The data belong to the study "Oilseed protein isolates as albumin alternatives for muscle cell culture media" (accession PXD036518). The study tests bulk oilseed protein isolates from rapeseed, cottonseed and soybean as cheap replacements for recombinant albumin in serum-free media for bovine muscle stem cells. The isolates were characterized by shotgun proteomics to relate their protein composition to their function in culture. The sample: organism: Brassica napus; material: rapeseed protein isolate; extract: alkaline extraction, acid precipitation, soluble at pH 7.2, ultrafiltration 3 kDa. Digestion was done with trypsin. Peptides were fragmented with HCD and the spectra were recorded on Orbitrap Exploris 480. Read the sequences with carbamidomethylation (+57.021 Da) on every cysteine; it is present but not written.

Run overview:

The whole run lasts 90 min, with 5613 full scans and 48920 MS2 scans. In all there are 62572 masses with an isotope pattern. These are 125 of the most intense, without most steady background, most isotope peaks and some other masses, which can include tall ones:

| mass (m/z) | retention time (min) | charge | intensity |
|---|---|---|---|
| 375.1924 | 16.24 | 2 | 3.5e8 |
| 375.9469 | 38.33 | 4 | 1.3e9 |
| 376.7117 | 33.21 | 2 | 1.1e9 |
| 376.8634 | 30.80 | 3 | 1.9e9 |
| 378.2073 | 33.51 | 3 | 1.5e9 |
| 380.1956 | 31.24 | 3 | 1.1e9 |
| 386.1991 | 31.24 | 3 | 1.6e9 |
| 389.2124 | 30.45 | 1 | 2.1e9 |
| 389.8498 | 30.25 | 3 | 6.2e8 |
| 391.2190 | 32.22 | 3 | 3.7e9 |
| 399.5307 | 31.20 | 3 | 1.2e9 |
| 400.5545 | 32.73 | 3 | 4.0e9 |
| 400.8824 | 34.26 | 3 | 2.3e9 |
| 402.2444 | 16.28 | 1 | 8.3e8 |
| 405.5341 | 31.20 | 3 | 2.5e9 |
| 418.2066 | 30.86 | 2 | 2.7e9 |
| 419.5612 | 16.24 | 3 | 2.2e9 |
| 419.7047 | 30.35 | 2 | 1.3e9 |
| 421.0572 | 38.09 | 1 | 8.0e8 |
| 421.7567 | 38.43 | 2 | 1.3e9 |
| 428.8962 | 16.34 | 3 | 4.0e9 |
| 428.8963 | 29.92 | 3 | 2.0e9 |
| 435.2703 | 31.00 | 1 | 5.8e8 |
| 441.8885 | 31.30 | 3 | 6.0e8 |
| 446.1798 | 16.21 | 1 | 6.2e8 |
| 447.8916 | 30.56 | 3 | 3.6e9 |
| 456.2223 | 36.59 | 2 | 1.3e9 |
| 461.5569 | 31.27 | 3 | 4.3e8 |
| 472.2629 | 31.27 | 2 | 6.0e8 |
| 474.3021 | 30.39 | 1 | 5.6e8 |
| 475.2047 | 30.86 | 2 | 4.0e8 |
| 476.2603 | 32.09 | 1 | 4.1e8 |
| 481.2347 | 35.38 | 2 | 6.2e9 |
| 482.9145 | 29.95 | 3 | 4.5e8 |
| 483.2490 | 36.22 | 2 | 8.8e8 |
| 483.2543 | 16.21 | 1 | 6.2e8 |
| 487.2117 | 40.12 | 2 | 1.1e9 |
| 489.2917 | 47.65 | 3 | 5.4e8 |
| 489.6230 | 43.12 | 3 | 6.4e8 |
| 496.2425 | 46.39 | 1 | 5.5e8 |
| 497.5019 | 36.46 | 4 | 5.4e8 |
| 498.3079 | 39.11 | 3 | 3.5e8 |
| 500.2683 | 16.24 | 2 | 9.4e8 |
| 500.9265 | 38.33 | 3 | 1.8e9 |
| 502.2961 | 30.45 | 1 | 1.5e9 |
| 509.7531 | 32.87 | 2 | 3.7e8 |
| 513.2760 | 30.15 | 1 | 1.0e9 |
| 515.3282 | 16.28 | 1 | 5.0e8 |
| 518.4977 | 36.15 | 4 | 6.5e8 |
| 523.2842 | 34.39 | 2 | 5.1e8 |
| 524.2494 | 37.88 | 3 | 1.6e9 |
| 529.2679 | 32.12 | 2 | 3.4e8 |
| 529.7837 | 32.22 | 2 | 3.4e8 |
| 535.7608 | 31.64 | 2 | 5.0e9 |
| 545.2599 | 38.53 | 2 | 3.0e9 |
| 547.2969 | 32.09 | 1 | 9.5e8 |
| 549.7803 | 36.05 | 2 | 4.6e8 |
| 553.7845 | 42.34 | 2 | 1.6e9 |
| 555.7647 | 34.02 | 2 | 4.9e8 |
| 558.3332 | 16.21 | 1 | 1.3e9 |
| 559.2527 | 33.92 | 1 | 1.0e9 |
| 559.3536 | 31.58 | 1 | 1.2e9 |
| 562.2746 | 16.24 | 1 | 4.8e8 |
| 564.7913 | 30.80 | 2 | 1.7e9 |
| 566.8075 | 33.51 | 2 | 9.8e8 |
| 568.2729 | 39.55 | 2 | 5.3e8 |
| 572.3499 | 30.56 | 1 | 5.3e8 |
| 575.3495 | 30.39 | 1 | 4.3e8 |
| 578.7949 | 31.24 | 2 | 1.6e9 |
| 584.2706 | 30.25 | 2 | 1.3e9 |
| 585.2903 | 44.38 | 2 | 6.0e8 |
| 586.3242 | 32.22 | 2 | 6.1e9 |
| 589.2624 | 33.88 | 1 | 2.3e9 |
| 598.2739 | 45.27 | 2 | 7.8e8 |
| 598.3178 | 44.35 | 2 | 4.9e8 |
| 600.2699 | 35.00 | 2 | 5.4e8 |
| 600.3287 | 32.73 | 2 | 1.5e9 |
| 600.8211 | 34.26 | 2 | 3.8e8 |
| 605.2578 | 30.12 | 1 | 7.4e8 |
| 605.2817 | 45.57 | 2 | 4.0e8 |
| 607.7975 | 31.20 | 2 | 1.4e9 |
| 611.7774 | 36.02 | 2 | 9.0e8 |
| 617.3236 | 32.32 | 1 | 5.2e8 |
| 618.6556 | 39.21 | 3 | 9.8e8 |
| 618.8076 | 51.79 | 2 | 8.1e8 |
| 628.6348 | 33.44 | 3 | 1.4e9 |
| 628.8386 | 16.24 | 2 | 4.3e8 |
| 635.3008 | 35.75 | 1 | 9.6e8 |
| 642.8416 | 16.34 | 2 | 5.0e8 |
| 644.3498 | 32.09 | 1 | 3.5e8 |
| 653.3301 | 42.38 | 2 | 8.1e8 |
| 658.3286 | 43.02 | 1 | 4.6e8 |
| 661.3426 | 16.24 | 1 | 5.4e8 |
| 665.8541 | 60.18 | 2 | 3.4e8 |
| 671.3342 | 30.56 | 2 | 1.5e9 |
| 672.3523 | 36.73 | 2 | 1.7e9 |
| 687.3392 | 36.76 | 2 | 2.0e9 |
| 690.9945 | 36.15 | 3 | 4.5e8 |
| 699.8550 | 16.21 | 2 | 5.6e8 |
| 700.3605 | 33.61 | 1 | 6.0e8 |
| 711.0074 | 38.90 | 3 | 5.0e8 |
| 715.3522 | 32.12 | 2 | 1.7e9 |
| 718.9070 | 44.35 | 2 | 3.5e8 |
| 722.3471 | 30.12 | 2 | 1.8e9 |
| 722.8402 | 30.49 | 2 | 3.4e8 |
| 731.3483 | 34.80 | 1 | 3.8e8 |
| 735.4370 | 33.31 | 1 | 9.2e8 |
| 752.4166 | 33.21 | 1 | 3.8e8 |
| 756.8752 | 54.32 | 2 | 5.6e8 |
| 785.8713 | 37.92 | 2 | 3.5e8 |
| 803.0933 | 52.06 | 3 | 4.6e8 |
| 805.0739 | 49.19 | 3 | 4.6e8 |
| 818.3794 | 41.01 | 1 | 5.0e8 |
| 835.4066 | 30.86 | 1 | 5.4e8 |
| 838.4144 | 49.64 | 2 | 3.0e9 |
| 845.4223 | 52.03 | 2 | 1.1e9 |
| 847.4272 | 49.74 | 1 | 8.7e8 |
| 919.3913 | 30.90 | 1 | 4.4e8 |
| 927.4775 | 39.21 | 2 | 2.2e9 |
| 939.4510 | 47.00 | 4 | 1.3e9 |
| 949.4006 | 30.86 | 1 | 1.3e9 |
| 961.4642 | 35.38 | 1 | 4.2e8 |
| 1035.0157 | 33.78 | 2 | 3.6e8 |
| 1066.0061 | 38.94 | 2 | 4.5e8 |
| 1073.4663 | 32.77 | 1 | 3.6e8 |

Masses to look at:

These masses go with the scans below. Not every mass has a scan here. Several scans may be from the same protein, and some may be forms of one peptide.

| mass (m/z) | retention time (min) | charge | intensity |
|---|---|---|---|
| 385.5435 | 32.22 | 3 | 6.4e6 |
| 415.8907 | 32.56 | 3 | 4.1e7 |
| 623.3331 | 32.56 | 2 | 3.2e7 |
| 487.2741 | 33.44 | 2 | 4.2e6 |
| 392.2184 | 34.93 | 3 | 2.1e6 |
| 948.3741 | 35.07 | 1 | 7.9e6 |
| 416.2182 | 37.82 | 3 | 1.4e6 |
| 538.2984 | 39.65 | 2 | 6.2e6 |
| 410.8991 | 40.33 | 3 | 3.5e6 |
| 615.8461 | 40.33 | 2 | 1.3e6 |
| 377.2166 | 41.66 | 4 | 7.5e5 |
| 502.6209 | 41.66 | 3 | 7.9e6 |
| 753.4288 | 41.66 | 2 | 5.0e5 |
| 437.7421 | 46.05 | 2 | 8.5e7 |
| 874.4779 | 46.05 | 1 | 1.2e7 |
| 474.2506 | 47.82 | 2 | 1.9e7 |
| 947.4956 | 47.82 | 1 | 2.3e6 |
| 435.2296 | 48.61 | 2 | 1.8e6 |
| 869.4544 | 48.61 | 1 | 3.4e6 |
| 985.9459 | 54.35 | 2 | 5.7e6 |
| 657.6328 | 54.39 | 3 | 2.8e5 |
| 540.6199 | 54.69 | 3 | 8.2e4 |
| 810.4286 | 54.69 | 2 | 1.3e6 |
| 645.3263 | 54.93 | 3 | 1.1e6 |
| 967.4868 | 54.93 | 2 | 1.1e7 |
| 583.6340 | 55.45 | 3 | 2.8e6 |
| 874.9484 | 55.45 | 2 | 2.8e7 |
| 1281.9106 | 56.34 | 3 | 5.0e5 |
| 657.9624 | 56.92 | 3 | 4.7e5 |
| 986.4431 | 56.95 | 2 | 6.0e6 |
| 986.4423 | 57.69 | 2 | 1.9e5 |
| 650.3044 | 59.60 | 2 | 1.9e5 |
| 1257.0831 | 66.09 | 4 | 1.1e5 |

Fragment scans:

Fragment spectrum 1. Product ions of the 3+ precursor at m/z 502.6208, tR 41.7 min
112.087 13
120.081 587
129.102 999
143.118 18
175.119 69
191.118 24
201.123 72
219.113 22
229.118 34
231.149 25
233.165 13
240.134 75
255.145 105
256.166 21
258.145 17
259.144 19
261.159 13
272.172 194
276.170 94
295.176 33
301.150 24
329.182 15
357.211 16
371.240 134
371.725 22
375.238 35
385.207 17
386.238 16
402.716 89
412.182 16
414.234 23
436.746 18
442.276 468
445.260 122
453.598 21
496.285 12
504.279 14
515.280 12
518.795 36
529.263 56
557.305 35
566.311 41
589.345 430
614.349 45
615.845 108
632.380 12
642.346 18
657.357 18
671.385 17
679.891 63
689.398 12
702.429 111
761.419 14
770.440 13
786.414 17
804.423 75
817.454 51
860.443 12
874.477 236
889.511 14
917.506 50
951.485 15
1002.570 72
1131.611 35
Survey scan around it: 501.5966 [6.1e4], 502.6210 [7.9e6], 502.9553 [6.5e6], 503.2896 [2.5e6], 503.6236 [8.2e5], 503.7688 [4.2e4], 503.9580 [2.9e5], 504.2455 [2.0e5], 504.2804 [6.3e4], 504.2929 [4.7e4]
Fragment ions:
175.119: y1
272.172: y2
371.240: y3
442.276: y4
589.345: y5
295.176: y5++
702.429: y6
817.454: y7
874.477: y8
1002.570: y9
1131.611: y10
566.311: y10++
615.845: y11++
679.891: y12++
453.598: y12+++
276.170: b2
375.238: b3
504.279: b4
632.380: b5
689.398: b6
804.423: b7
402.716: b7++
917.506: b8
255.145: y2-NH3
557.305: y10-H2O++
259.144: b2-NH3
671.385: b6-H2O
786.414: b7-H2O
889.511: a8
191.118: internal FA-CO
201.123: internal VE-CO
219.113: internal FA
229.118: internal VE
233.165: internal IF-CO
240.134: internal EK-H2O
258.145: internal EK
261.159: internal IF
301.150: internal KGD
357.211: internal KVE
414.234: internal VEKG
112.087: imm. R-NH3
120.081: imm. F
First choice: FKVEKGDIFAVPR (99%)

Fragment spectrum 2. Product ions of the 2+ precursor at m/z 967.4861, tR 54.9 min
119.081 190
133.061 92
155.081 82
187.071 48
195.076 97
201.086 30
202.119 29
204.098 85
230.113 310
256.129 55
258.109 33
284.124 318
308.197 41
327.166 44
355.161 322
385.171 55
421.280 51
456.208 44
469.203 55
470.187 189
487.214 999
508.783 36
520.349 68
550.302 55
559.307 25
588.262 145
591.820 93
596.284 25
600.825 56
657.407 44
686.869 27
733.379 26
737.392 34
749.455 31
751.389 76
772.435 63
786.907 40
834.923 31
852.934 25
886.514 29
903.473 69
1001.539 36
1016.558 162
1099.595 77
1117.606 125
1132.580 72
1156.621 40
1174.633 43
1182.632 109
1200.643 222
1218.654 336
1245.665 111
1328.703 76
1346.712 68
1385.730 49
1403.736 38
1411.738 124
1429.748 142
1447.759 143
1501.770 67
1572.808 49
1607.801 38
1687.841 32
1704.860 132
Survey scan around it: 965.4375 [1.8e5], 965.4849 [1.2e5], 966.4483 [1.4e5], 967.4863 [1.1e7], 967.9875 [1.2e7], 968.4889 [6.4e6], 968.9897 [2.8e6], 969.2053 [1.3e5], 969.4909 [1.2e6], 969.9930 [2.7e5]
Fragment ions:
133.061: y1
204.098: y2
487.214: y5
588.262: y6
1607.801: y15
1704.860: y16
852.934: y16++
230.113: b2
327.166: b3
749.455: b7
886.514: b8
1001.539: b9
1132.580: b10
1245.665: b11
1346.712: b12
1447.759: b13
187.071: y2-NH3
469.203: y5-H2O
470.187: y5-NH3
1687.841: y16-NH3
1328.703: b12-H2O
1429.748: b13-H2O
202.119: a2
155.081: internal PG
201.086: internal EA
256.129: internal TPG
258.109: internal GEA
284.124: internal PGE
308.197: internal PPL
355.161: internal PGEA
385.171: internal TPGE
421.280: internal PPLI
520.349: internal PPLIV
657.407: internal PPLIVH
First choice: TQPPLIVHDMLTTPGEAN (99%)

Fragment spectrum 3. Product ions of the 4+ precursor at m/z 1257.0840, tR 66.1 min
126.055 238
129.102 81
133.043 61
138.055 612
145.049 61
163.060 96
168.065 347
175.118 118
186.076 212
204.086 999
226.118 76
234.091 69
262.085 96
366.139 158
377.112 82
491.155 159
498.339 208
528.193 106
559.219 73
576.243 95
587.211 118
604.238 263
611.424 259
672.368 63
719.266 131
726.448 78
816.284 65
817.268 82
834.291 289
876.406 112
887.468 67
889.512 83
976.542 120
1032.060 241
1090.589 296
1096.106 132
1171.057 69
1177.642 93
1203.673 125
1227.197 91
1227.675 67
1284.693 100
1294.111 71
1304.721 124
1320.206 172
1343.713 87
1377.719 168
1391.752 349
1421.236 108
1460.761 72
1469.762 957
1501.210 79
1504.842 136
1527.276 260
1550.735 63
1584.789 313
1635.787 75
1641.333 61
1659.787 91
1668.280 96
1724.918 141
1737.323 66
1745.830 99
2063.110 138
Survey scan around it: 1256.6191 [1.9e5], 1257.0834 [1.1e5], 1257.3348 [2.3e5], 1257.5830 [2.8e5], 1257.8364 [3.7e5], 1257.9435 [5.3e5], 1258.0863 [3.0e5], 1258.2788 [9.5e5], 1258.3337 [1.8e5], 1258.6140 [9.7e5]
Fragment ions: none made
First choice: no peptide assigned

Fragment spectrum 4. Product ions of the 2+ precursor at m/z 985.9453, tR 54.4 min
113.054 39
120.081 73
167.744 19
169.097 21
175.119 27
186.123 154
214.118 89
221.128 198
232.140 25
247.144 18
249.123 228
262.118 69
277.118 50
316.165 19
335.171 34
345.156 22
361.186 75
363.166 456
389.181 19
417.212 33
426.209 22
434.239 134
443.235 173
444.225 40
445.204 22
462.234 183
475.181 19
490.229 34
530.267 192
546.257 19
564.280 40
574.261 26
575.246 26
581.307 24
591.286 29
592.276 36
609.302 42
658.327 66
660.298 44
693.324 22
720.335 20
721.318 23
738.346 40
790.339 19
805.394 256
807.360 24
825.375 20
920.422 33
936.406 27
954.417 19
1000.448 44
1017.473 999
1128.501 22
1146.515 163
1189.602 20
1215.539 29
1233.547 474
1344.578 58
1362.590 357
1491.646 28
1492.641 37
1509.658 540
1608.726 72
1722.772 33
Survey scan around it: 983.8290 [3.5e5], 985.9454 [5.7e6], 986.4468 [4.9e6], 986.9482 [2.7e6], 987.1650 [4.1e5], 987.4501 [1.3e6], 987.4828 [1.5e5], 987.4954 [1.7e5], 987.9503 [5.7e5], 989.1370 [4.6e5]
Fragment ions:
175.119: y1
232.140: y2
443.235: y4
530.267: y5
658.327: y6
805.394: y7
920.422: y8
1017.473: y9
1146.515: y10
1233.547: y11
1362.590: y12
1509.658: y13
1608.726: y14
1722.772: y15
249.123: b2
363.166: b3
462.234: b4
609.302: b5
738.346: b6
825.375: b7
954.417: b8
426.209: y4-NH3
1000.448: y9-NH3
1128.501: y10-H2O
1215.539: y11-H2O
1344.578: y12-H2O
1491.646: y13-H2O
1492.641: y13-NH3
345.156: b3-H2O
444.225: b4-H2O
445.204: b4-NH3
591.286: b5-H2O
592.276: b5-NH3
720.335: b6-H2O
721.318: b6-NH3
807.360: b7-H2O
936.406: b8-H2O
221.128: a2
335.171: a3
434.239: a4
581.307: a5
186.123: internal NV-CO
214.118: internal NV
247.144: internal VF
262.118: internal FN
277.118: internal FE
361.186: internal FNV
490.229: internal NVFE
575.246: internal PDFQS
120.081: imm. F
First choice: TFNVFESEPDFQSPNGR (99%)

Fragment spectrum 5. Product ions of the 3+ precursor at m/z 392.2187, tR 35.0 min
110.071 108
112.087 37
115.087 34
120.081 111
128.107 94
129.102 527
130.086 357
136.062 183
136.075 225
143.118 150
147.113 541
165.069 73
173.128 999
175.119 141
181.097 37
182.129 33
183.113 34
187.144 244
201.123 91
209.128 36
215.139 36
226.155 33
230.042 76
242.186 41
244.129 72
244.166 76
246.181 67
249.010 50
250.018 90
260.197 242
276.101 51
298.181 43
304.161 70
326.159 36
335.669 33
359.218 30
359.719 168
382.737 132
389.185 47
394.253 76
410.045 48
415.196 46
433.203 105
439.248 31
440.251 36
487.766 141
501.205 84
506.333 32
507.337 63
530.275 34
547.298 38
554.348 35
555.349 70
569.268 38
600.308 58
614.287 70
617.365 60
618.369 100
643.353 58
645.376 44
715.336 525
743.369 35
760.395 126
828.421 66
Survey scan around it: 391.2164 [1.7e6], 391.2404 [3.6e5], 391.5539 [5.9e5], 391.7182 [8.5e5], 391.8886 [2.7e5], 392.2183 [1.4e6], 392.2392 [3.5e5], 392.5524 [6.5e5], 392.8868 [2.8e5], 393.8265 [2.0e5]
Fragment ions:
147.113: y1
260.197: y2
760.395: y6
487.766: y8++
201.123: b2
129.102: y1-H2O
130.086: y1-NH3
242.186: y2-H2O
743.369: y6-NH3
183.113: b2-H2O
173.128: a2
501.205: internal N(deam)RND
112.087: imm. R-NH3
First choice: SITIN(deam)RNDLK (70%); else SITINRN(deam)DLK (25%)
The site of the modification is ambiguous.

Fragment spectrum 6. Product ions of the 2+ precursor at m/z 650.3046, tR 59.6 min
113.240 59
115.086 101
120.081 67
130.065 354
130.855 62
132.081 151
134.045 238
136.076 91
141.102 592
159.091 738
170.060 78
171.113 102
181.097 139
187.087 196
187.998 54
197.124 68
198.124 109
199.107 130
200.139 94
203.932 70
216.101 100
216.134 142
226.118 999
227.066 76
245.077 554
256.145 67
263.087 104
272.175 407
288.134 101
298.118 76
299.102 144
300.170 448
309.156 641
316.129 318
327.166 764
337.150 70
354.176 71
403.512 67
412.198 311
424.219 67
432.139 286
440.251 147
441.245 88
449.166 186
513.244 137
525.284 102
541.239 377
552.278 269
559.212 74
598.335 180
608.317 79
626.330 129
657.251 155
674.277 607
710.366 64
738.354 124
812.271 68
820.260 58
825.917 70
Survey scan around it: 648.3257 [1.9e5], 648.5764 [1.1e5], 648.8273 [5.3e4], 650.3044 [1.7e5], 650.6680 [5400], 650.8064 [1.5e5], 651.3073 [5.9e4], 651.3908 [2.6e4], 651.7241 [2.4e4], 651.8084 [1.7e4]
Fragment ions:
134.045: y1
263.087: y2
449.166: y3
674.277: y5
300.170: b2
626.330: b5
245.077: y2-H2O
559.212: y4-H2O
657.251: y5-NH3
608.317: b5-H2O
272.175: a2
598.335: a5
309.156: internal PTQ-H2O
327.166: internal PTQ
354.176: internal QPQ
412.198: internal PQW
424.219: internal PTQP
513.244: internal WPTQ
541.239: internal PQWE
552.278: internal PTQPQ
738.354: internal PTQPQW
159.091: imm. W
First choice: LWPTQPQWED (85%)

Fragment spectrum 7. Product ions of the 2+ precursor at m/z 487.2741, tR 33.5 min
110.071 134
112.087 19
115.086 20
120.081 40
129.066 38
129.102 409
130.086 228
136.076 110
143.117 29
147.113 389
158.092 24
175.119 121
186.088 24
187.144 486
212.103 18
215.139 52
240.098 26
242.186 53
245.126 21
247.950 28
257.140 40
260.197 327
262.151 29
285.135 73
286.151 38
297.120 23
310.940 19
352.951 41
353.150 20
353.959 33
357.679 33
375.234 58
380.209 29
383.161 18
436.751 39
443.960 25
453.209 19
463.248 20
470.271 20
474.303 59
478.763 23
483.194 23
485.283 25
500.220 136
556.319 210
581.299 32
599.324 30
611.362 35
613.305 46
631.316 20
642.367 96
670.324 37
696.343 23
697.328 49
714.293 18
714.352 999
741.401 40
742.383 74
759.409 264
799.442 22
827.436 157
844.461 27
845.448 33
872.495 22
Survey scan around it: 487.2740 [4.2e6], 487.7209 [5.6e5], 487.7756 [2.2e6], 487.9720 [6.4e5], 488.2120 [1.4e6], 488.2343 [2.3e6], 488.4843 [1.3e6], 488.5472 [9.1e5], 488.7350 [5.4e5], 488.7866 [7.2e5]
Fragment ions:
147.113: y1
260.197: y2
759.409: y6
380.209: y6++
872.495: y7
436.751: y7++
215.139: b2
485.283: b4
599.324: b5
714.352: b6
357.679: b6++
827.436: b7
129.102: y1-H2O
130.086: y1-NH3
242.186: y2-H2O
741.401: y6-H2O
742.383: y6-NH3
696.343: b6-H2O
697.328: b6-NH3
187.144: a2
799.442: a7
478.763: precursor-NH3++
500.220: internal NRND
112.087: imm. R-NH3
First choice: TINRNDLK (99%)

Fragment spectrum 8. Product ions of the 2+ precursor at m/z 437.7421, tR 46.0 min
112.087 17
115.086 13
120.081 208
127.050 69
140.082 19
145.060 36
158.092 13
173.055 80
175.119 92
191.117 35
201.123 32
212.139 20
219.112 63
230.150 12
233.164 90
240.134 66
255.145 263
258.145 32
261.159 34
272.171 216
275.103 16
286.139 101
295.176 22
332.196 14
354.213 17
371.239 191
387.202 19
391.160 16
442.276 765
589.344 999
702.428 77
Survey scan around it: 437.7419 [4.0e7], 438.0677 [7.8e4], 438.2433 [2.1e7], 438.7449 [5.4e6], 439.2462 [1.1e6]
Relative to scan 1, this peptide measures about 631.37 Da lighter. Shared peaks include scan 1's y1, y2, y3, y4, y5, y5++ and y6. Shifted by that mass: scan 1's b7 to 173.055 (b2 here), b8 to 286.139 (b3 here).
Fragment ions:
175.119: y1
272.171: y2
371.239: y3
442.276: y4
589.344: y5
295.176: y5++
702.428: y6
173.055: b2
286.139: b3
158.092: y1-NH3
255.145: y2-NH3
354.213: y3-NH3
145.060: a2
258.145: a3
191.117: internal FA-CO
219.112: internal FA
233.164: internal IF-CO
261.159: internal IF
332.196: internal IFA
112.087: imm. R-NH3
120.081: imm. F
First choice: GDIFAVPR (99%)

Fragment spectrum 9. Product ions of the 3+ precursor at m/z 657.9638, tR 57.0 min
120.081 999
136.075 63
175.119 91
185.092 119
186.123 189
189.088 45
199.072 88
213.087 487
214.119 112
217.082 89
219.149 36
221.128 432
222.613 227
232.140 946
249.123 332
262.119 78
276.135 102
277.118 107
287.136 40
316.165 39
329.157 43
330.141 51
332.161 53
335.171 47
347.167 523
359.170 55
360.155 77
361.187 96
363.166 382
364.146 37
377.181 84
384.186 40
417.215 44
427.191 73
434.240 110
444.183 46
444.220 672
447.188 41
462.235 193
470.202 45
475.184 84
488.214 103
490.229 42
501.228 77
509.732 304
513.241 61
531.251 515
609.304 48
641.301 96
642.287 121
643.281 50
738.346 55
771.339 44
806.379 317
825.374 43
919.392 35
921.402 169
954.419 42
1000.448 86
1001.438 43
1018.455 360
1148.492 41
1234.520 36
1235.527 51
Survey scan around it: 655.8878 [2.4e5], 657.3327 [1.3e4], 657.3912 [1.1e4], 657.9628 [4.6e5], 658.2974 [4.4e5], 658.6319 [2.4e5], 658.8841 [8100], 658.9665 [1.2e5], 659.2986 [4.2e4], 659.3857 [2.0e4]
Relative to scan 4, the neutral mass is about 0.99 Da heavier. The peaks in common include that scan's b3, b4, b5, b6, b7, b8, y1 and y2. Shifted by that mass: that scan's y4 to 444.220, y5 to 531.251, y7 to 806.379, y8 to 921.402, y9 to 1018.455.
Fragment ions:
175.119: y1
232.140: y2
347.167: y3
444.220: y4
222.613: y4++
531.251: y5
806.379: y7
921.402: y8
1018.455: y9
509.732: y9++
249.123: b2
363.166: b3
462.235: b4
609.304: b5
738.346: b6
825.374: b7
954.419: b8
329.157: y3-H2O
330.141: y3-NH3
427.191: y4-NH3
513.241: y5-H2O
641.301: y6-H2O
642.287: y6-NH3
1000.448: y9-H2O
1001.438: y9-NH3
1148.492: b10-H2O
221.128: a2
335.171: a3
434.240: a4
185.092: internal SP
186.123: internal NV-CO
189.088: internal ES-CO
199.072: internal ES-H2O
213.087: internal PD
214.119: internal NV
217.082: internal ES
262.119: internal FN
276.135: internal FQ
277.118: internal FE
360.155: internal PDF
361.187: internal FNV
488.214: internal PDFQ
490.229: internal NVFE
120.081: imm. F
First choice: TFNVFESEPDFQSPN(deam)GR (99%)

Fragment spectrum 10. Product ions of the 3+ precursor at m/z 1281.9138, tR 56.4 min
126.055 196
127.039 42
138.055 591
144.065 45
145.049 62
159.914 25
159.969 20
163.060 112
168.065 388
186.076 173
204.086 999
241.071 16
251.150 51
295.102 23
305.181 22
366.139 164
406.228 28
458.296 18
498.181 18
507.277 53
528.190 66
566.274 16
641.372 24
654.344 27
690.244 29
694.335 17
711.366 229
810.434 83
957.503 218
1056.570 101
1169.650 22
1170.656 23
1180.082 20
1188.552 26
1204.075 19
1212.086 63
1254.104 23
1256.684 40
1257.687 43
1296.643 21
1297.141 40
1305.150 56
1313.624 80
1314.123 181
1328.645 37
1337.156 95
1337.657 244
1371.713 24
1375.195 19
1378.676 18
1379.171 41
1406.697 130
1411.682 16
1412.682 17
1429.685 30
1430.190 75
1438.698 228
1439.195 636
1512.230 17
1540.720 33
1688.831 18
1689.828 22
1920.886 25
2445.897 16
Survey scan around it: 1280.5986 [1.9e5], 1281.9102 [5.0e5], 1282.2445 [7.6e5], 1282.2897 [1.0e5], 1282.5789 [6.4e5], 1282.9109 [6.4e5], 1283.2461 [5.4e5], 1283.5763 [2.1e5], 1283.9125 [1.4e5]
Fragment ions: none made
First choice: no reliable match

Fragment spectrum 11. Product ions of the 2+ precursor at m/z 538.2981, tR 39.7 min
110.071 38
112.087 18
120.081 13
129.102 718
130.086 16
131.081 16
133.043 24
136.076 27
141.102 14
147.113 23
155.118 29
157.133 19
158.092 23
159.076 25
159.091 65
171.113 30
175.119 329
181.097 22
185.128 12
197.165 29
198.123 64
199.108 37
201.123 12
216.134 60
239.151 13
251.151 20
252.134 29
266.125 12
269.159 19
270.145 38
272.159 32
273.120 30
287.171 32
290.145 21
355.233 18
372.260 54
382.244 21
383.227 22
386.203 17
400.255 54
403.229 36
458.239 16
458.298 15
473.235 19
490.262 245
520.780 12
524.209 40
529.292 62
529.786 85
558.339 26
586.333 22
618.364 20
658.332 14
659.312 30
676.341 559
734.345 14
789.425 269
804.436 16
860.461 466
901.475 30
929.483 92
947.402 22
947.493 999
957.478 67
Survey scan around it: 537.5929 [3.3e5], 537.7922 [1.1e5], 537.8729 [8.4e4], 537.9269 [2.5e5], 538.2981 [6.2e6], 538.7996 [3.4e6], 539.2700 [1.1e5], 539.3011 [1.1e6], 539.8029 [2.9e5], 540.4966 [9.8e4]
Fragment ions:
175.119: y1
290.145: y2
403.229: y3
490.262: y4
676.341: y5
789.425: y6
860.461: y7
947.493: y8
216.134: b2
287.171: b3
400.255: b4
586.333: b5
901.475: b8
158.092: y1-NH3
273.120: y2-NH3
386.203: y3-NH3
473.235: y4-NH3
658.332: y5-H2O
659.312: y5-NH3
929.483: y8-H2O
198.123: b2-H2O
199.108: b2-NH3
269.159: b3-H2O
270.145: b3-NH3
382.244: b4-H2O
383.227: b4-NH3
372.260: a4
558.339: a5
529.292: precursor-H2O++
529.786: precursor-NH3++
131.081: internal SA-CO
157.133: internal AL-CO
159.076: internal SA
185.128: internal AL
201.123: internal SL
272.159: internal SAL
458.239: internal SALW
112.087: imm. R-NH3
159.091: imm. W
First choice: KSALWSLDR (99%)

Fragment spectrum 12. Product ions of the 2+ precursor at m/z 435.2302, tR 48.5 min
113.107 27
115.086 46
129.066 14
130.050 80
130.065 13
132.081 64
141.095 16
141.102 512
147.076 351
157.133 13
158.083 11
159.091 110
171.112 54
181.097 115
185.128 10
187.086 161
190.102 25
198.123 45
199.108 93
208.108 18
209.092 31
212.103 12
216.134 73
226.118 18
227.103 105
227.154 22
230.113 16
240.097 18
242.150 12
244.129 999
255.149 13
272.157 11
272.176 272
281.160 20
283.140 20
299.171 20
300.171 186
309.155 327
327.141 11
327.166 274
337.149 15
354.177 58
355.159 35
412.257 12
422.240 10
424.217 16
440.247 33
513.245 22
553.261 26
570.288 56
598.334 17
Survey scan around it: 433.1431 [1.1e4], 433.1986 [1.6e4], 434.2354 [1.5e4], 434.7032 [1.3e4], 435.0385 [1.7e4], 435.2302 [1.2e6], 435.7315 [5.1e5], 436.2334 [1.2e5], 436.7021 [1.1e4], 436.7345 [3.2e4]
Fragment ions:
147.076: y1
244.129: y2
570.288: y5
300.171: b2
129.066: y1-H2O
130.050: y1-NH3
226.118: y2-H2O
227.103: y2-NH3
354.177: y3-H2O
355.159: y3-NH3
553.261: y5-NH3
272.176: a2
171.112: internal PT-CO
181.097: internal PT-H2O
199.108: internal PT
212.103: internal TQ-H2O
230.113: internal TQ
309.155: internal PTQ-H2O
327.166: internal PTQ
424.217: internal PTQP
513.245: internal WPTQ
159.091: imm. W
First choice: LWPTQPQ (85%)

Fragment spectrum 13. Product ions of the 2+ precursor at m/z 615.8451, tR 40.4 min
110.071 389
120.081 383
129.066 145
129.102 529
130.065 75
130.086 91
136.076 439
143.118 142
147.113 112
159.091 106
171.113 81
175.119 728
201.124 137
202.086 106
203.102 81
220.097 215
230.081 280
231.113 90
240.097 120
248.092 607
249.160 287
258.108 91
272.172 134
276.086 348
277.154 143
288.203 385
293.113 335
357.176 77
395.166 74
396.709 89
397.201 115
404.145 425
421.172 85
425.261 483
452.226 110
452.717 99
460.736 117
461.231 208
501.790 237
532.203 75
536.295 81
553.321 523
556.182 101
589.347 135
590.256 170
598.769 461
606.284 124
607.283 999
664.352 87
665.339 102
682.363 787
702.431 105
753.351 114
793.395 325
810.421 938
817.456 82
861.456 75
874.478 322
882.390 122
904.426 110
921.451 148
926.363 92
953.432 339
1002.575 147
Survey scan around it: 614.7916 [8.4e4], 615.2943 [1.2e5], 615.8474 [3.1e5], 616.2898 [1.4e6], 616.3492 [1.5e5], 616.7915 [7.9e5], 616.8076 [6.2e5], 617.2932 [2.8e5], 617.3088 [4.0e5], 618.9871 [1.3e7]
Against scan 1, the neutral mass is about 275.16 Da lighter. Shared peaks include scan 1's y1, y2, y5, y6, y7, y8 and y9.
Fragment ions:
175.119: y1
272.172: y2
589.347: y5
702.431: y6
817.456: y7
874.478: y8
1002.575: y9
501.790: y9++
201.124: a2
120.081: imm. F
First choice: VEKGDIFAVPR (99%)
Likely also present: YLAEFSSGAER, charge 2, m/z 615.30; its peaks: b2 277.154, y6 606.284, y7 753.351, y8 882.390, y9 953.432

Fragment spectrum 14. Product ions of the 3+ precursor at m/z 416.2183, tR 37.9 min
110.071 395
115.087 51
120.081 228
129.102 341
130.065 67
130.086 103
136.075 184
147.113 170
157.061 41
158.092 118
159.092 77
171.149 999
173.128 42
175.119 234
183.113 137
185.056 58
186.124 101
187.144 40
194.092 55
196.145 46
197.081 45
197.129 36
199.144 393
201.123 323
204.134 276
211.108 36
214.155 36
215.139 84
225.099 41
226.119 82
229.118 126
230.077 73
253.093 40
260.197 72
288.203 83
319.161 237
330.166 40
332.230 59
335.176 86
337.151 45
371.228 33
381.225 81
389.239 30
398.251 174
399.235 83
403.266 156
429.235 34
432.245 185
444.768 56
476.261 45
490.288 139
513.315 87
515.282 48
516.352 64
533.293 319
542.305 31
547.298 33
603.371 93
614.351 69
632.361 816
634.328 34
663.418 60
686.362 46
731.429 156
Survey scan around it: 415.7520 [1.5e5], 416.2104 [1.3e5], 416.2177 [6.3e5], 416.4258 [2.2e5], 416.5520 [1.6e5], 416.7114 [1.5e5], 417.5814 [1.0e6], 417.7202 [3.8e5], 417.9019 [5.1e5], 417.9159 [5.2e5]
Fragment ions:
147.113: y1
332.230: y3
403.266: y4
516.352: y5
663.418: y6
444.768: y8++
230.077: b2
129.102: y1-H2O
130.086: y1-NH3
120.081: imm. F
First choice: NN(deam)EPQFLAGKK (60%); else N(deam)NEPQFLAGKK (30%)
The site of the modification is ambiguous.

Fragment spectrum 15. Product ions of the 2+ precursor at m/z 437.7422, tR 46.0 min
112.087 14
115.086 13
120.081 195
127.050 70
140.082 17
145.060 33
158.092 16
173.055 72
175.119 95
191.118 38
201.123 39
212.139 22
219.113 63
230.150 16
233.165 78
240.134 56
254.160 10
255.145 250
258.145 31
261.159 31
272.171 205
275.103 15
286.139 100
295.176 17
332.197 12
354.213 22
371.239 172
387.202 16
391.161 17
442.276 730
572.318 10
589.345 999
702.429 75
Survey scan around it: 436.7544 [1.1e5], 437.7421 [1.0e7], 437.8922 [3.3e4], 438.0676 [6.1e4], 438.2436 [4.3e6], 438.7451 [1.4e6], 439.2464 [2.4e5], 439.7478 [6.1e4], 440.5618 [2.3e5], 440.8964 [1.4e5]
Same precursor as scan 8 and at about the same time. Recurring here: scan 8's b3, y1, y2, y3, y4, y5, y5++ and y6.
Fragment ions:
175.119: y1
272.171: y2
371.239: y3
442.276: y4
589.345: y5
295.176: y5++
702.429: y6
173.055: b2
286.139: b3
158.092: y1-NH3
254.160: y2-H2O
255.145: y2-NH3
354.213: y3-NH3
572.318: y5-NH3
145.060: a2
258.145: a3
191.118: internal FA-CO
219.113: internal FA
233.165: internal IF-CO
261.159: internal IF
332.197: internal IFA
112.087: imm. R-NH3
120.081: imm. F
First choice: GDIFAVPR (99%)

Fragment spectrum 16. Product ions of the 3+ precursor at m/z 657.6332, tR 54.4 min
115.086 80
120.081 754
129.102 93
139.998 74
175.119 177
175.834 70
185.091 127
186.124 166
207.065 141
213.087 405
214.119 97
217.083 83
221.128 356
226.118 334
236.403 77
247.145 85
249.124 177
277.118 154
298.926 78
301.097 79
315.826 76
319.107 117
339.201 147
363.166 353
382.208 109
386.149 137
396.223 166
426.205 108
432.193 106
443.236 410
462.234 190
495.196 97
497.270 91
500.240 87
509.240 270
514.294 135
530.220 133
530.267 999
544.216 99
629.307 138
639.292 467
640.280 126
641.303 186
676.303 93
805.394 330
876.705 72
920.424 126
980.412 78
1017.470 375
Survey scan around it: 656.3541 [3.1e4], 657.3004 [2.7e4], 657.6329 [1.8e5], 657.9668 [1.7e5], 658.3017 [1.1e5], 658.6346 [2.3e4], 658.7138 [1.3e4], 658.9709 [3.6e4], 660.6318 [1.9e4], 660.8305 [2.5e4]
Same neutral mass as scan 4, in a different charge state and at about the same time. Recurring here: scan 4's b3, b4, y1, y4, y5, y7, y8 and y9.
Fragment ions:
175.119: y1
443.236: y4
530.267: y5
805.394: y7
920.424: y8
1017.470: y9
509.240: y9++
249.124: b2
363.166: b3
462.234: b4
426.205: y4-NH3
641.303: y6-NH3
500.240: y9-H2O++
221.128: a2
185.091: internal SP
186.124: internal NV-CO
213.087: internal PD
214.119: internal NV
217.083: internal ES
247.145: internal VF
277.118: internal FE
120.081: imm. F
First choice: TFNVFESEPDFQSPNGR (99%)

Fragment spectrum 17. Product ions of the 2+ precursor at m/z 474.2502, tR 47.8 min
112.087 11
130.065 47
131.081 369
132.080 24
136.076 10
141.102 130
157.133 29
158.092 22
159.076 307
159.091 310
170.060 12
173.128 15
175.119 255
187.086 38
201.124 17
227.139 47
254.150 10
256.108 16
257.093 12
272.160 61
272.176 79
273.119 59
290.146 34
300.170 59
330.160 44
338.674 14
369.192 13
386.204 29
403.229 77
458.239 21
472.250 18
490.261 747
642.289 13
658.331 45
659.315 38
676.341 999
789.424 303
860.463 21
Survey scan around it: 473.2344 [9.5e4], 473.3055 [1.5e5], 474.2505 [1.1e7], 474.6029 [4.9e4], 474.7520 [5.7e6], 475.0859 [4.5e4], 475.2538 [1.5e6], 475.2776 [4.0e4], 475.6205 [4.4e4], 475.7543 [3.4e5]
Relative to scan 11, the neutral mass is about 128.10 Da lighter. Recurring here: scan 11's y1, y2, y3, y4, y5, y6 and y7. Moved by the same mass: that scan's b3 to 159.076 (b2 here), b4 to 272.160 (b3 here), b5 to 458.239 (b4 here).
Fragment ions:
175.119: y1
290.146: y2
403.229: y3
490.261: y4
676.341: y5
338.674: y5++
789.424: y6
860.463: y7
159.076: b2
272.160: b3
458.239: b4
158.092: y1-NH3
273.119: y2-NH3
386.204: y3-NH3
472.250: y4-H2O
658.331: y5-H2O
659.315: y5-NH3
330.160: y5-NH3++
254.150: b3-H2O
131.081: a2
173.128: internal SL-CO
201.124: internal SL
272.176: internal LW-CO
300.170: internal LW
112.087: imm. R-NH3
159.091: imm. W
First choice: SALWSLDR (99%)

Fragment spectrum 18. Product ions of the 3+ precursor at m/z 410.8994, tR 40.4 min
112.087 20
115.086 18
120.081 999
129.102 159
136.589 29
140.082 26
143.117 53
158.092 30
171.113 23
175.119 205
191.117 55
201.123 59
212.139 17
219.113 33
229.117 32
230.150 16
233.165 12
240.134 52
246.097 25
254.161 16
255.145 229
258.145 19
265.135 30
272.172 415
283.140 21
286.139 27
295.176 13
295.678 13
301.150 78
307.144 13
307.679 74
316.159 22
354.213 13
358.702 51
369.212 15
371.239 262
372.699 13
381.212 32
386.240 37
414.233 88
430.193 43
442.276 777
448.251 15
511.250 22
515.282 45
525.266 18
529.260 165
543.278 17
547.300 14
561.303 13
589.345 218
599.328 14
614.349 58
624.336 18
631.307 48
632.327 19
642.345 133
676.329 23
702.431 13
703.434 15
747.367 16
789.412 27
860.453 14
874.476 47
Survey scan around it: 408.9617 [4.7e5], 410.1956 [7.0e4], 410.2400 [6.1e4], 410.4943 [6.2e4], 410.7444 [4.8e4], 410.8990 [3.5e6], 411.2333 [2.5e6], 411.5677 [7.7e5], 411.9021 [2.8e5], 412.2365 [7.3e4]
Same neutral mass as scan 13, in a different charge state and at about the same time. Shared peaks include scan 13's y1, y2, y5, y6 and y8.
Fragment ions:
175.119: y1
272.172: y2
136.589: y2++
371.239: y3
442.276: y4
589.345: y5
295.176: y5++
702.431: y6
874.476: y8
229.117: b2
414.233: b4
529.260: b5
265.135: b5++
642.345: b6
789.412: b7
860.453: b8
158.092: y1-NH3
254.161: y2-H2O
255.145: y2-NH3
354.213: y3-NH3
511.250: b5-H2O
624.336: b6-H2O
201.123: a2
386.240: a4
614.349: a6
143.117: internal AV-CO
171.113: internal AV
191.117: internal FA-CO
219.113: internal FA
230.150: internal EK-CO
240.134: internal EK-H2O
258.145: internal EK
286.139: internal GDI
301.150: internal KGD
430.193: internal EKGD
112.087: imm. R-NH3
120.081: imm. F
First choice: VEKGDIFAVPR (99%)

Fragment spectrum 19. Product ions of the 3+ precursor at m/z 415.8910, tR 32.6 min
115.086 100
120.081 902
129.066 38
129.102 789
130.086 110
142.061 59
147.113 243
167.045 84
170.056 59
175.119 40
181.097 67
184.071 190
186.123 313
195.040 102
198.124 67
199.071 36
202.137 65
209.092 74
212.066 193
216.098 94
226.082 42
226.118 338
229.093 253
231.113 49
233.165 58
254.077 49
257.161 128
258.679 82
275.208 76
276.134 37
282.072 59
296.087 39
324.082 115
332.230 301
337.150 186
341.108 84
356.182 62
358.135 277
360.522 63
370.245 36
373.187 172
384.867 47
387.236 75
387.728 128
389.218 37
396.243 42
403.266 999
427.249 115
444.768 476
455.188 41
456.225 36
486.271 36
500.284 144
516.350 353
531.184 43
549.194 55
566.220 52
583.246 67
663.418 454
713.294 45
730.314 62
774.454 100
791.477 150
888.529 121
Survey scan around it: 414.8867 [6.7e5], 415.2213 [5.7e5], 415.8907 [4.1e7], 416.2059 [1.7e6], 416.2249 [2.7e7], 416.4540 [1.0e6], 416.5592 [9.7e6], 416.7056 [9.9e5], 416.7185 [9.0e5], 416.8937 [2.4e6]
Fragment ions:
147.113: y1
275.208: y2
332.230: y3
403.266: y4
202.137: y4++
516.350: y5
258.679: y5++
663.418: y6
791.477: y7
396.243: y7++
888.529: y8
444.768: y8++
229.093: b2
358.135: b3
455.188: b4
583.246: b5
730.314: b6
129.102: y1-H2O
130.086: y1-NH3
774.454: y7-NH3
387.728: y7-NH3++
500.284: y9-H2O++
212.066: b2-NH3
341.108: b3-NH3
566.220: b5-NH3
713.294: b6-NH3
129.066: internal AG
186.123: internal GK
198.124: internal PQ-CO
226.118: internal PQ
257.161: internal AGK
276.134: internal QF
370.245: internal LAGK
373.187: internal PQF
389.218: internal QFL
486.271: internal PQFL
120.081: imm. F
First choice: NNEPQFLAGKK (99%)

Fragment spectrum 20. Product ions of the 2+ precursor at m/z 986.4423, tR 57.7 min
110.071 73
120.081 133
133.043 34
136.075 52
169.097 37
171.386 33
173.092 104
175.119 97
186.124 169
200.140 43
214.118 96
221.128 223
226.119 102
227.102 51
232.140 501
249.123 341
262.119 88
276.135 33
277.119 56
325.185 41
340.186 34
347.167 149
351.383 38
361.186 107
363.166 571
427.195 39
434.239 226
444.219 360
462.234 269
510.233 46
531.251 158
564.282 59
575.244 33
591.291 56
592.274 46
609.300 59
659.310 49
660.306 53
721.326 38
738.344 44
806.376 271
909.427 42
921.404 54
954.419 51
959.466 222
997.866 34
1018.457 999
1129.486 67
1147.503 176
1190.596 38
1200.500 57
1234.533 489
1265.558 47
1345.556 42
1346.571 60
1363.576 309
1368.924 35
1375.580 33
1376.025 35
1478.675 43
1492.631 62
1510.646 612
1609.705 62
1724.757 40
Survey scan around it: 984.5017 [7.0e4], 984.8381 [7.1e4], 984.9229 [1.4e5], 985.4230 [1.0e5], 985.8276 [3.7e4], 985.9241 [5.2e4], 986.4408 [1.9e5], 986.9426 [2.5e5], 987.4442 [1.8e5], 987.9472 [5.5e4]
Same neutral mass as scan 9, in a different charge state. Shared peaks include scan 9's y1, y2, y3, y4, y5, y7, y8 and y9.
Fragment ions:
175.119: y1
232.140: y2
347.167: y3
444.219: y4
531.251: y5
659.310: y6
806.376: y7
921.404: y8
1018.457: y9
1147.503: y10
1234.533: y11
1363.576: y12
1510.646: y13
1609.705: y14
249.123: b2
363.166: b3
462.234: b4
609.300: b5
738.344: b6
954.419: b8
427.195: y4-NH3
1129.486: y10-H2O
1345.556: y12-H2O
1492.631: y13-H2O
591.291: b5-H2O
592.274: b5-NH3
221.128: a2
434.239: a4
186.124: internal NV-CO
214.118: internal NV
227.102: internal EP
262.119: internal FN
276.135: internal FQ
277.119: internal FE
361.186: internal FNV
575.244: internal PDFQS
120.081: imm. F
1346.571: y12-H2O M+1
First choice: TFNVFESEPDFQSPN(deam)GR (99%)

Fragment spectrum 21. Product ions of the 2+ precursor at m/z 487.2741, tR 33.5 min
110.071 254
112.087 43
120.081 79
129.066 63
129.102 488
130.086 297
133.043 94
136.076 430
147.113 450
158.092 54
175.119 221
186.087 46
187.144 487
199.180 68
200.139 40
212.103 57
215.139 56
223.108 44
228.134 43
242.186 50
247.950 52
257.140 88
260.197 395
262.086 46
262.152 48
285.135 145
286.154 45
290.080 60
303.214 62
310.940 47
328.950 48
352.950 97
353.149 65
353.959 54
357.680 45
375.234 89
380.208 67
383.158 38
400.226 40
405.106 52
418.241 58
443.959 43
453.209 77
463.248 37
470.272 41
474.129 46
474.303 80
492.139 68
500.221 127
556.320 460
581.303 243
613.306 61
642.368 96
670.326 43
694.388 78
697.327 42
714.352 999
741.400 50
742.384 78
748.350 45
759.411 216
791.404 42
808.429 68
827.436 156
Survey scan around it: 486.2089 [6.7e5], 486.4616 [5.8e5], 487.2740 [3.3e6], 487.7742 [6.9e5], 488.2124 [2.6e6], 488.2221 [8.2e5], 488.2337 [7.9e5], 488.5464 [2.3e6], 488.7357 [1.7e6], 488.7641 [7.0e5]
Fragment ions:
147.113: y1
260.197: y2
759.411: y6
380.208: y6++
215.139: b2
714.352: b6
357.680: b6++
827.436: b7
129.102: y1-H2O
130.086: y1-NH3
242.186: y2-H2O
741.400: y6-H2O
742.384: y6-NH3
697.327: b6-NH3
187.144: a2
200.139: internal IN-CO
228.134: internal IN
500.221: internal NRND
112.087: imm. R-NH3
First choice: TINRNDLK (30%)

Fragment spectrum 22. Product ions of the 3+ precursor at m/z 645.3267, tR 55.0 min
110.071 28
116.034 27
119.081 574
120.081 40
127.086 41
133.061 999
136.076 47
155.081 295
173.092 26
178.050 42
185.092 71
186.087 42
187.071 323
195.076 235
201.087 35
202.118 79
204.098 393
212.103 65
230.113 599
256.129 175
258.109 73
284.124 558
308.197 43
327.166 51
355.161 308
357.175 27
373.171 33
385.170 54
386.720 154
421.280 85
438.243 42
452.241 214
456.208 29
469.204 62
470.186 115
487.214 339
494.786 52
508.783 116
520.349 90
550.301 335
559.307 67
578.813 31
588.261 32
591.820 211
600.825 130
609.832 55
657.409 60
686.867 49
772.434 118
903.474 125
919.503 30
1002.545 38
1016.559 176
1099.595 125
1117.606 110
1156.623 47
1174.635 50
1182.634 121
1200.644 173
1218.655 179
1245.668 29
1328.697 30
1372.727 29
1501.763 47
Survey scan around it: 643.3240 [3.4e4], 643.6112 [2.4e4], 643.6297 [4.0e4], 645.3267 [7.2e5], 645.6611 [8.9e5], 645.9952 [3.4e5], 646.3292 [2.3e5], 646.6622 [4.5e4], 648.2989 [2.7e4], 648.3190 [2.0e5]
The same neutral mass as scan 2, at another charge and at about the same time. Recurring here: scan 2's b2, b3, b11, y1, y2, y5 and y6.
Fragment ions:
133.061: y1
204.098: y2
487.214: y5
588.261: y6
230.113: b2
327.166: b3
1245.668: b11
116.034: y1-NH3
186.087: y2-H2O
187.071: y2-NH3
469.204: y5-H2O
470.186: y5-NH3
212.103: b2-H2O
1328.697: b12-H2O
202.118: a2
256.129: internal TPG
258.109: internal GEA
284.124: internal PGE
308.197: internal PPL
355.161: internal PGEA
357.175: internal TTPG
385.170: internal TPGE
421.280: internal PPLI
520.349: internal PPLIV
657.409: internal PPLIVH
110.071: imm. H
First choice: TQPPLIVHDMLTTPGEAN (90%)

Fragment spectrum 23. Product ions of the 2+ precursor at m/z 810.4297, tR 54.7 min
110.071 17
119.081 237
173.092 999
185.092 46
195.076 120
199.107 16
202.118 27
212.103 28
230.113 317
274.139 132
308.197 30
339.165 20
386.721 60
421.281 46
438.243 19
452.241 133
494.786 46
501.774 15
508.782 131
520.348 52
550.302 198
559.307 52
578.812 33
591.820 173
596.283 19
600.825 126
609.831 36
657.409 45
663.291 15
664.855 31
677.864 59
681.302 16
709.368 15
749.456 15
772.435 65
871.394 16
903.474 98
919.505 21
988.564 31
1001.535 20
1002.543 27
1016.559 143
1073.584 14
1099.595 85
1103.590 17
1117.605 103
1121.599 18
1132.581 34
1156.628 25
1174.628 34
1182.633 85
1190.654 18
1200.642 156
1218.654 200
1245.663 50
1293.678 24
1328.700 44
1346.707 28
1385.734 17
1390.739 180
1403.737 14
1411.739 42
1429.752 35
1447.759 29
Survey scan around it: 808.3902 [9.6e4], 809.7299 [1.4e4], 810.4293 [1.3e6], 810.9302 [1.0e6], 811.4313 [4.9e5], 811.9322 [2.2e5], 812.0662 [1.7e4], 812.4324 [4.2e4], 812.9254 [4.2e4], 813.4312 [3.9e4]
Against scan 2, the neutral mass is about 314.11 Da lighter. Recurring here: scan 2's b2, b7, b9, b10, b11, b12 and b13. Moved by the same mass: that scan's y15 to 1293.678 (y12 here), y16 to 1390.739 (y13 here).
Fragment ions:
173.092: y2
274.139: y3
871.394: y8
1293.678: y12
1390.739: y13
230.113: b2
749.456: b7
1001.535: b9
1132.581: b10
1245.663: b11
1346.707: b12
1447.759: b13
212.103: b2-H2O
1328.700: b12-H2O
664.855: b12-H2O++
1429.752: b13-H2O
202.118: a2
199.107: internal TP
308.197: internal PPL
421.281: internal PPLI
520.348: internal PPLIV
657.409: internal PPLIVH
110.071: imm. H
First choice: TQPPLIVHDMLTTPG (99%)

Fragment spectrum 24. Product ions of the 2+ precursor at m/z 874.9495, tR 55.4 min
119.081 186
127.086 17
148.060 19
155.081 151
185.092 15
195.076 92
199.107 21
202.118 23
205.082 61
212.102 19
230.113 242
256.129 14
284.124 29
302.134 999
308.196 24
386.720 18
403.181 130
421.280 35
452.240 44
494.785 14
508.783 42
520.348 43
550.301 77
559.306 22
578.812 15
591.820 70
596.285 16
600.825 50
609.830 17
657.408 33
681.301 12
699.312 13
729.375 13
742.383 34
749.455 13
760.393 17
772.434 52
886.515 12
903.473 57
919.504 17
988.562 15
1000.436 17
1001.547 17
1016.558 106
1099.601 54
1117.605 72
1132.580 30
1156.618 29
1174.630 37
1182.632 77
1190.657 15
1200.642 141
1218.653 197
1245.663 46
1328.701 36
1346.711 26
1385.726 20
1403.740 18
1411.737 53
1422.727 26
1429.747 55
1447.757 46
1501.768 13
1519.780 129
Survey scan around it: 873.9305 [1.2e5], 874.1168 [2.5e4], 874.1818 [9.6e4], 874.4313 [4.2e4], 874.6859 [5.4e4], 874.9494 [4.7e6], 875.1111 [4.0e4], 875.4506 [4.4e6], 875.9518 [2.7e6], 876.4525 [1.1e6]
Relative to scan 23, this peptide measures about 129.04 Da heavier. The peaks in common include scan 23's b2, b7, b9, b10, b11, b12 and b13. Shifted by that mass: scan 23's y2 to 302.134 (y3 here), y3 to 403.181 (y4 here), y8 to 1000.436 (y9 here), y12 to 1422.727 (y13 here), y13 to 1519.780 (y14 here).
Fragment ions:
148.060: y1
205.082: y2
302.134: y3
403.181: y4
1000.436: y9
1422.727: y13
1519.780: y14
760.393: y14++
230.113: b2
749.455: b7
886.515: b8
1001.547: b9
1132.580: b10
1245.663: b11
1346.711: b12
1447.757: b13
284.124: y3-H2O
1501.768: y14-H2O
212.102: b2-H2O
1328.701: b12-H2O
1429.747: b13-H2O
202.118: a2
127.086: internal PG-CO
155.081: internal PG
199.107: internal TP
256.129: internal TPG
308.196: internal PPL
421.280: internal PPLI
520.348: internal PPLIV
657.408: internal PPLIVH
First choice: TQPPLIVHDMLTTPGE (99%)

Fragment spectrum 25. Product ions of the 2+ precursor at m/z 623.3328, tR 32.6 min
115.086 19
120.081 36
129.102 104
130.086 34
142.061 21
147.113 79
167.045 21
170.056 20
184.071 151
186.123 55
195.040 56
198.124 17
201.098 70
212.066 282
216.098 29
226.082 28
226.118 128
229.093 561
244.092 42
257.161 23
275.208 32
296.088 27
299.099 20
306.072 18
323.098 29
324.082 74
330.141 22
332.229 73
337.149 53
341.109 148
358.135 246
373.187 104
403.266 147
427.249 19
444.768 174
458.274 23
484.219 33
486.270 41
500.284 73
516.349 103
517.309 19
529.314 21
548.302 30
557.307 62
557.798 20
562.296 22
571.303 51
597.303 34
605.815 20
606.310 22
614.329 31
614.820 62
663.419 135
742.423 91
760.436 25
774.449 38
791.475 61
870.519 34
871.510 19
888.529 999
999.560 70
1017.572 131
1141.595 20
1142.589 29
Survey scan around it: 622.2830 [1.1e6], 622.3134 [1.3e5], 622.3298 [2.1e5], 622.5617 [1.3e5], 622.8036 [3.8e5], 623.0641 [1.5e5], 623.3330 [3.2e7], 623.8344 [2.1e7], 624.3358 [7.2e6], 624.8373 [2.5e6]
Same neutral mass as scan 19, in a different charge state and at about the same time. Recurring here: scan 19's y2, y3, y4, y5, y6, y7, y8 and y8++.
Fragment ions:
147.113: y1
275.208: y2
332.229: y3
403.266: y4
516.349: y5
663.419: y6
791.475: y7
888.529: y8
444.768: y8++
1017.572: y9
229.093: b2
358.135: b3
129.102: y1-H2O
130.086: y1-NH3
774.449: y7-NH3
871.510: y8-NH3
999.560: y9-H2O
500.284: y9-H2O++
557.307: y10-H2O++
557.798: y10-NH3++
212.066: b2-NH3
341.109: b3-NH3
201.098: a2
330.141: a3
614.329: precursor-H2O++
614.820: precursor-NH3++
186.123: internal GK
198.124: internal PQ-CO
216.098: internal NE-CO
226.082: internal NE-H2O
226.118: internal PQ
244.092: internal NE
257.161: internal AGK
373.187: internal PQF
486.270: internal PQFL
120.081: imm. F
First choice: NNEPQFLAGKK (99%)

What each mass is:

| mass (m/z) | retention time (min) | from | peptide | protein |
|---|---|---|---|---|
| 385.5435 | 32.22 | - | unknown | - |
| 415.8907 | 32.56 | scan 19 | NNEPQFLAGKK | hypothetical protein (A0A078HF78) |
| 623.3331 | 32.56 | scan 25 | NNEPQFLAGKK | hypothetical protein (A0A078HF78) |
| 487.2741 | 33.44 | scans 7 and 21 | TINRNDLK | hypothetical protein (A0A078HF78) |
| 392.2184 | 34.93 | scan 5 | SITIN(deam)RNDLK (site uncertain) | hypothetical protein (A0A078HF78) |
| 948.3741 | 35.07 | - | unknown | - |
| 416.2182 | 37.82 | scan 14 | NN(deam)EPQFLAGKK (site uncertain) | hypothetical protein (A0A078HF78) |
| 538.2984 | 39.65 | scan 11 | KSALWSLDR | hypothetical protein (A0A078HF78) |
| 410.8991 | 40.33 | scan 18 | VEKGDIFAVPR | hypothetical protein (A0A078HF78) |
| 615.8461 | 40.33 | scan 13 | VEKGDIFAVPR | hypothetical protein (A0A078HF78) |
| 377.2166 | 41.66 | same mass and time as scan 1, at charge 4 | FKVEKGDIFAVPR | hypothetical protein (A0A078HF78) |
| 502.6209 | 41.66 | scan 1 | FKVEKGDIFAVPR | hypothetical protein (A0A078HF78) |
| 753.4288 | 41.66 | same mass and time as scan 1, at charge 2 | FKVEKGDIFAVPR | hypothetical protein (A0A078HF78) |
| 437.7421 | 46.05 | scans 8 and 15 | GDIFAVPR | hypothetical protein (A0A078HF78) |
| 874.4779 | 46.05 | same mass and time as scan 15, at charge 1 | GDIFAVPR | hypothetical protein (A0A078HF78) |
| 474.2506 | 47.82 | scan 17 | SALWSLDR | hypothetical protein (A0A078HF78) |
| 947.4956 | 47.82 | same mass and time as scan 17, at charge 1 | SALWSLDR | hypothetical protein (A0A078HF78) |
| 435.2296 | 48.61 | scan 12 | LWPTQPQ | hypothetical protein (A0A078HF78) |
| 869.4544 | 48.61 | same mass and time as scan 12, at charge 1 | LWPTQPQ | hypothetical protein (A0A078HF78) |
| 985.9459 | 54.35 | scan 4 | TFNVFESEPDFQSPNGR | hypothetical protein (A0A078HF78) |
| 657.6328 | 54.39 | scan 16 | TFNVFESEPDFQSPNGR | hypothetical protein (A0A078HF78) |
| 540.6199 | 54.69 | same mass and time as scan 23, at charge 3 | TQPPLIVHDMLTTPG | hypothetical protein (A0A078HF78) |
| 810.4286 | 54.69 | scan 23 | TQPPLIVHDMLTTPG | hypothetical protein (A0A078HF78) |
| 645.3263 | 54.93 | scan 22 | TQPPLIVHDMLTTPGEAN | hypothetical protein (A0A078HF78) |
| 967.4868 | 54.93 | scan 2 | TQPPLIVHDMLTTPGEAN | hypothetical protein (A0A078HF78) |
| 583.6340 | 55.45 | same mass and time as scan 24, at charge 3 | TQPPLIVHDMLTTPGE | hypothetical protein (A0A078HF78) |
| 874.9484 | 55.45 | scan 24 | TQPPLIVHDMLTTPGE | hypothetical protein (A0A078HF78) |
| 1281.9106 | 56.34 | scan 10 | unknown | - |
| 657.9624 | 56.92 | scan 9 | TFNVFESEPDFQSPN(deam)GR | hypothetical protein (A0A078HF78) |
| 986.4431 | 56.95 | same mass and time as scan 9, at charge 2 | TFNVFESEPDFQSPN(deam)GR | hypothetical protein (A0A078HF78) |
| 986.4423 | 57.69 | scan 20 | TFNVFESEPDFQSPN(deam)GR | hypothetical protein (A0A078HF78) |
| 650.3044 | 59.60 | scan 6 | LWPTQPQWED | hypothetical protein (A0A078HF78) |
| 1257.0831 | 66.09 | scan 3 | unknown | - |

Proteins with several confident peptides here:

- Scans 1, 2, 4, 5, 6, 7, 8, 9, 11, 12, 13, 14, 15, 16, 17, 18, 19, 20, 22, 23, 24 and 25: 14 peptides of hypothetical protein (BnaC03g61870D, A0A078HF78). These scans cover residues 218-235, 283-309, 369-381, 406-424 and 568-577 of its 577 residues. Scan 21 may belong here too.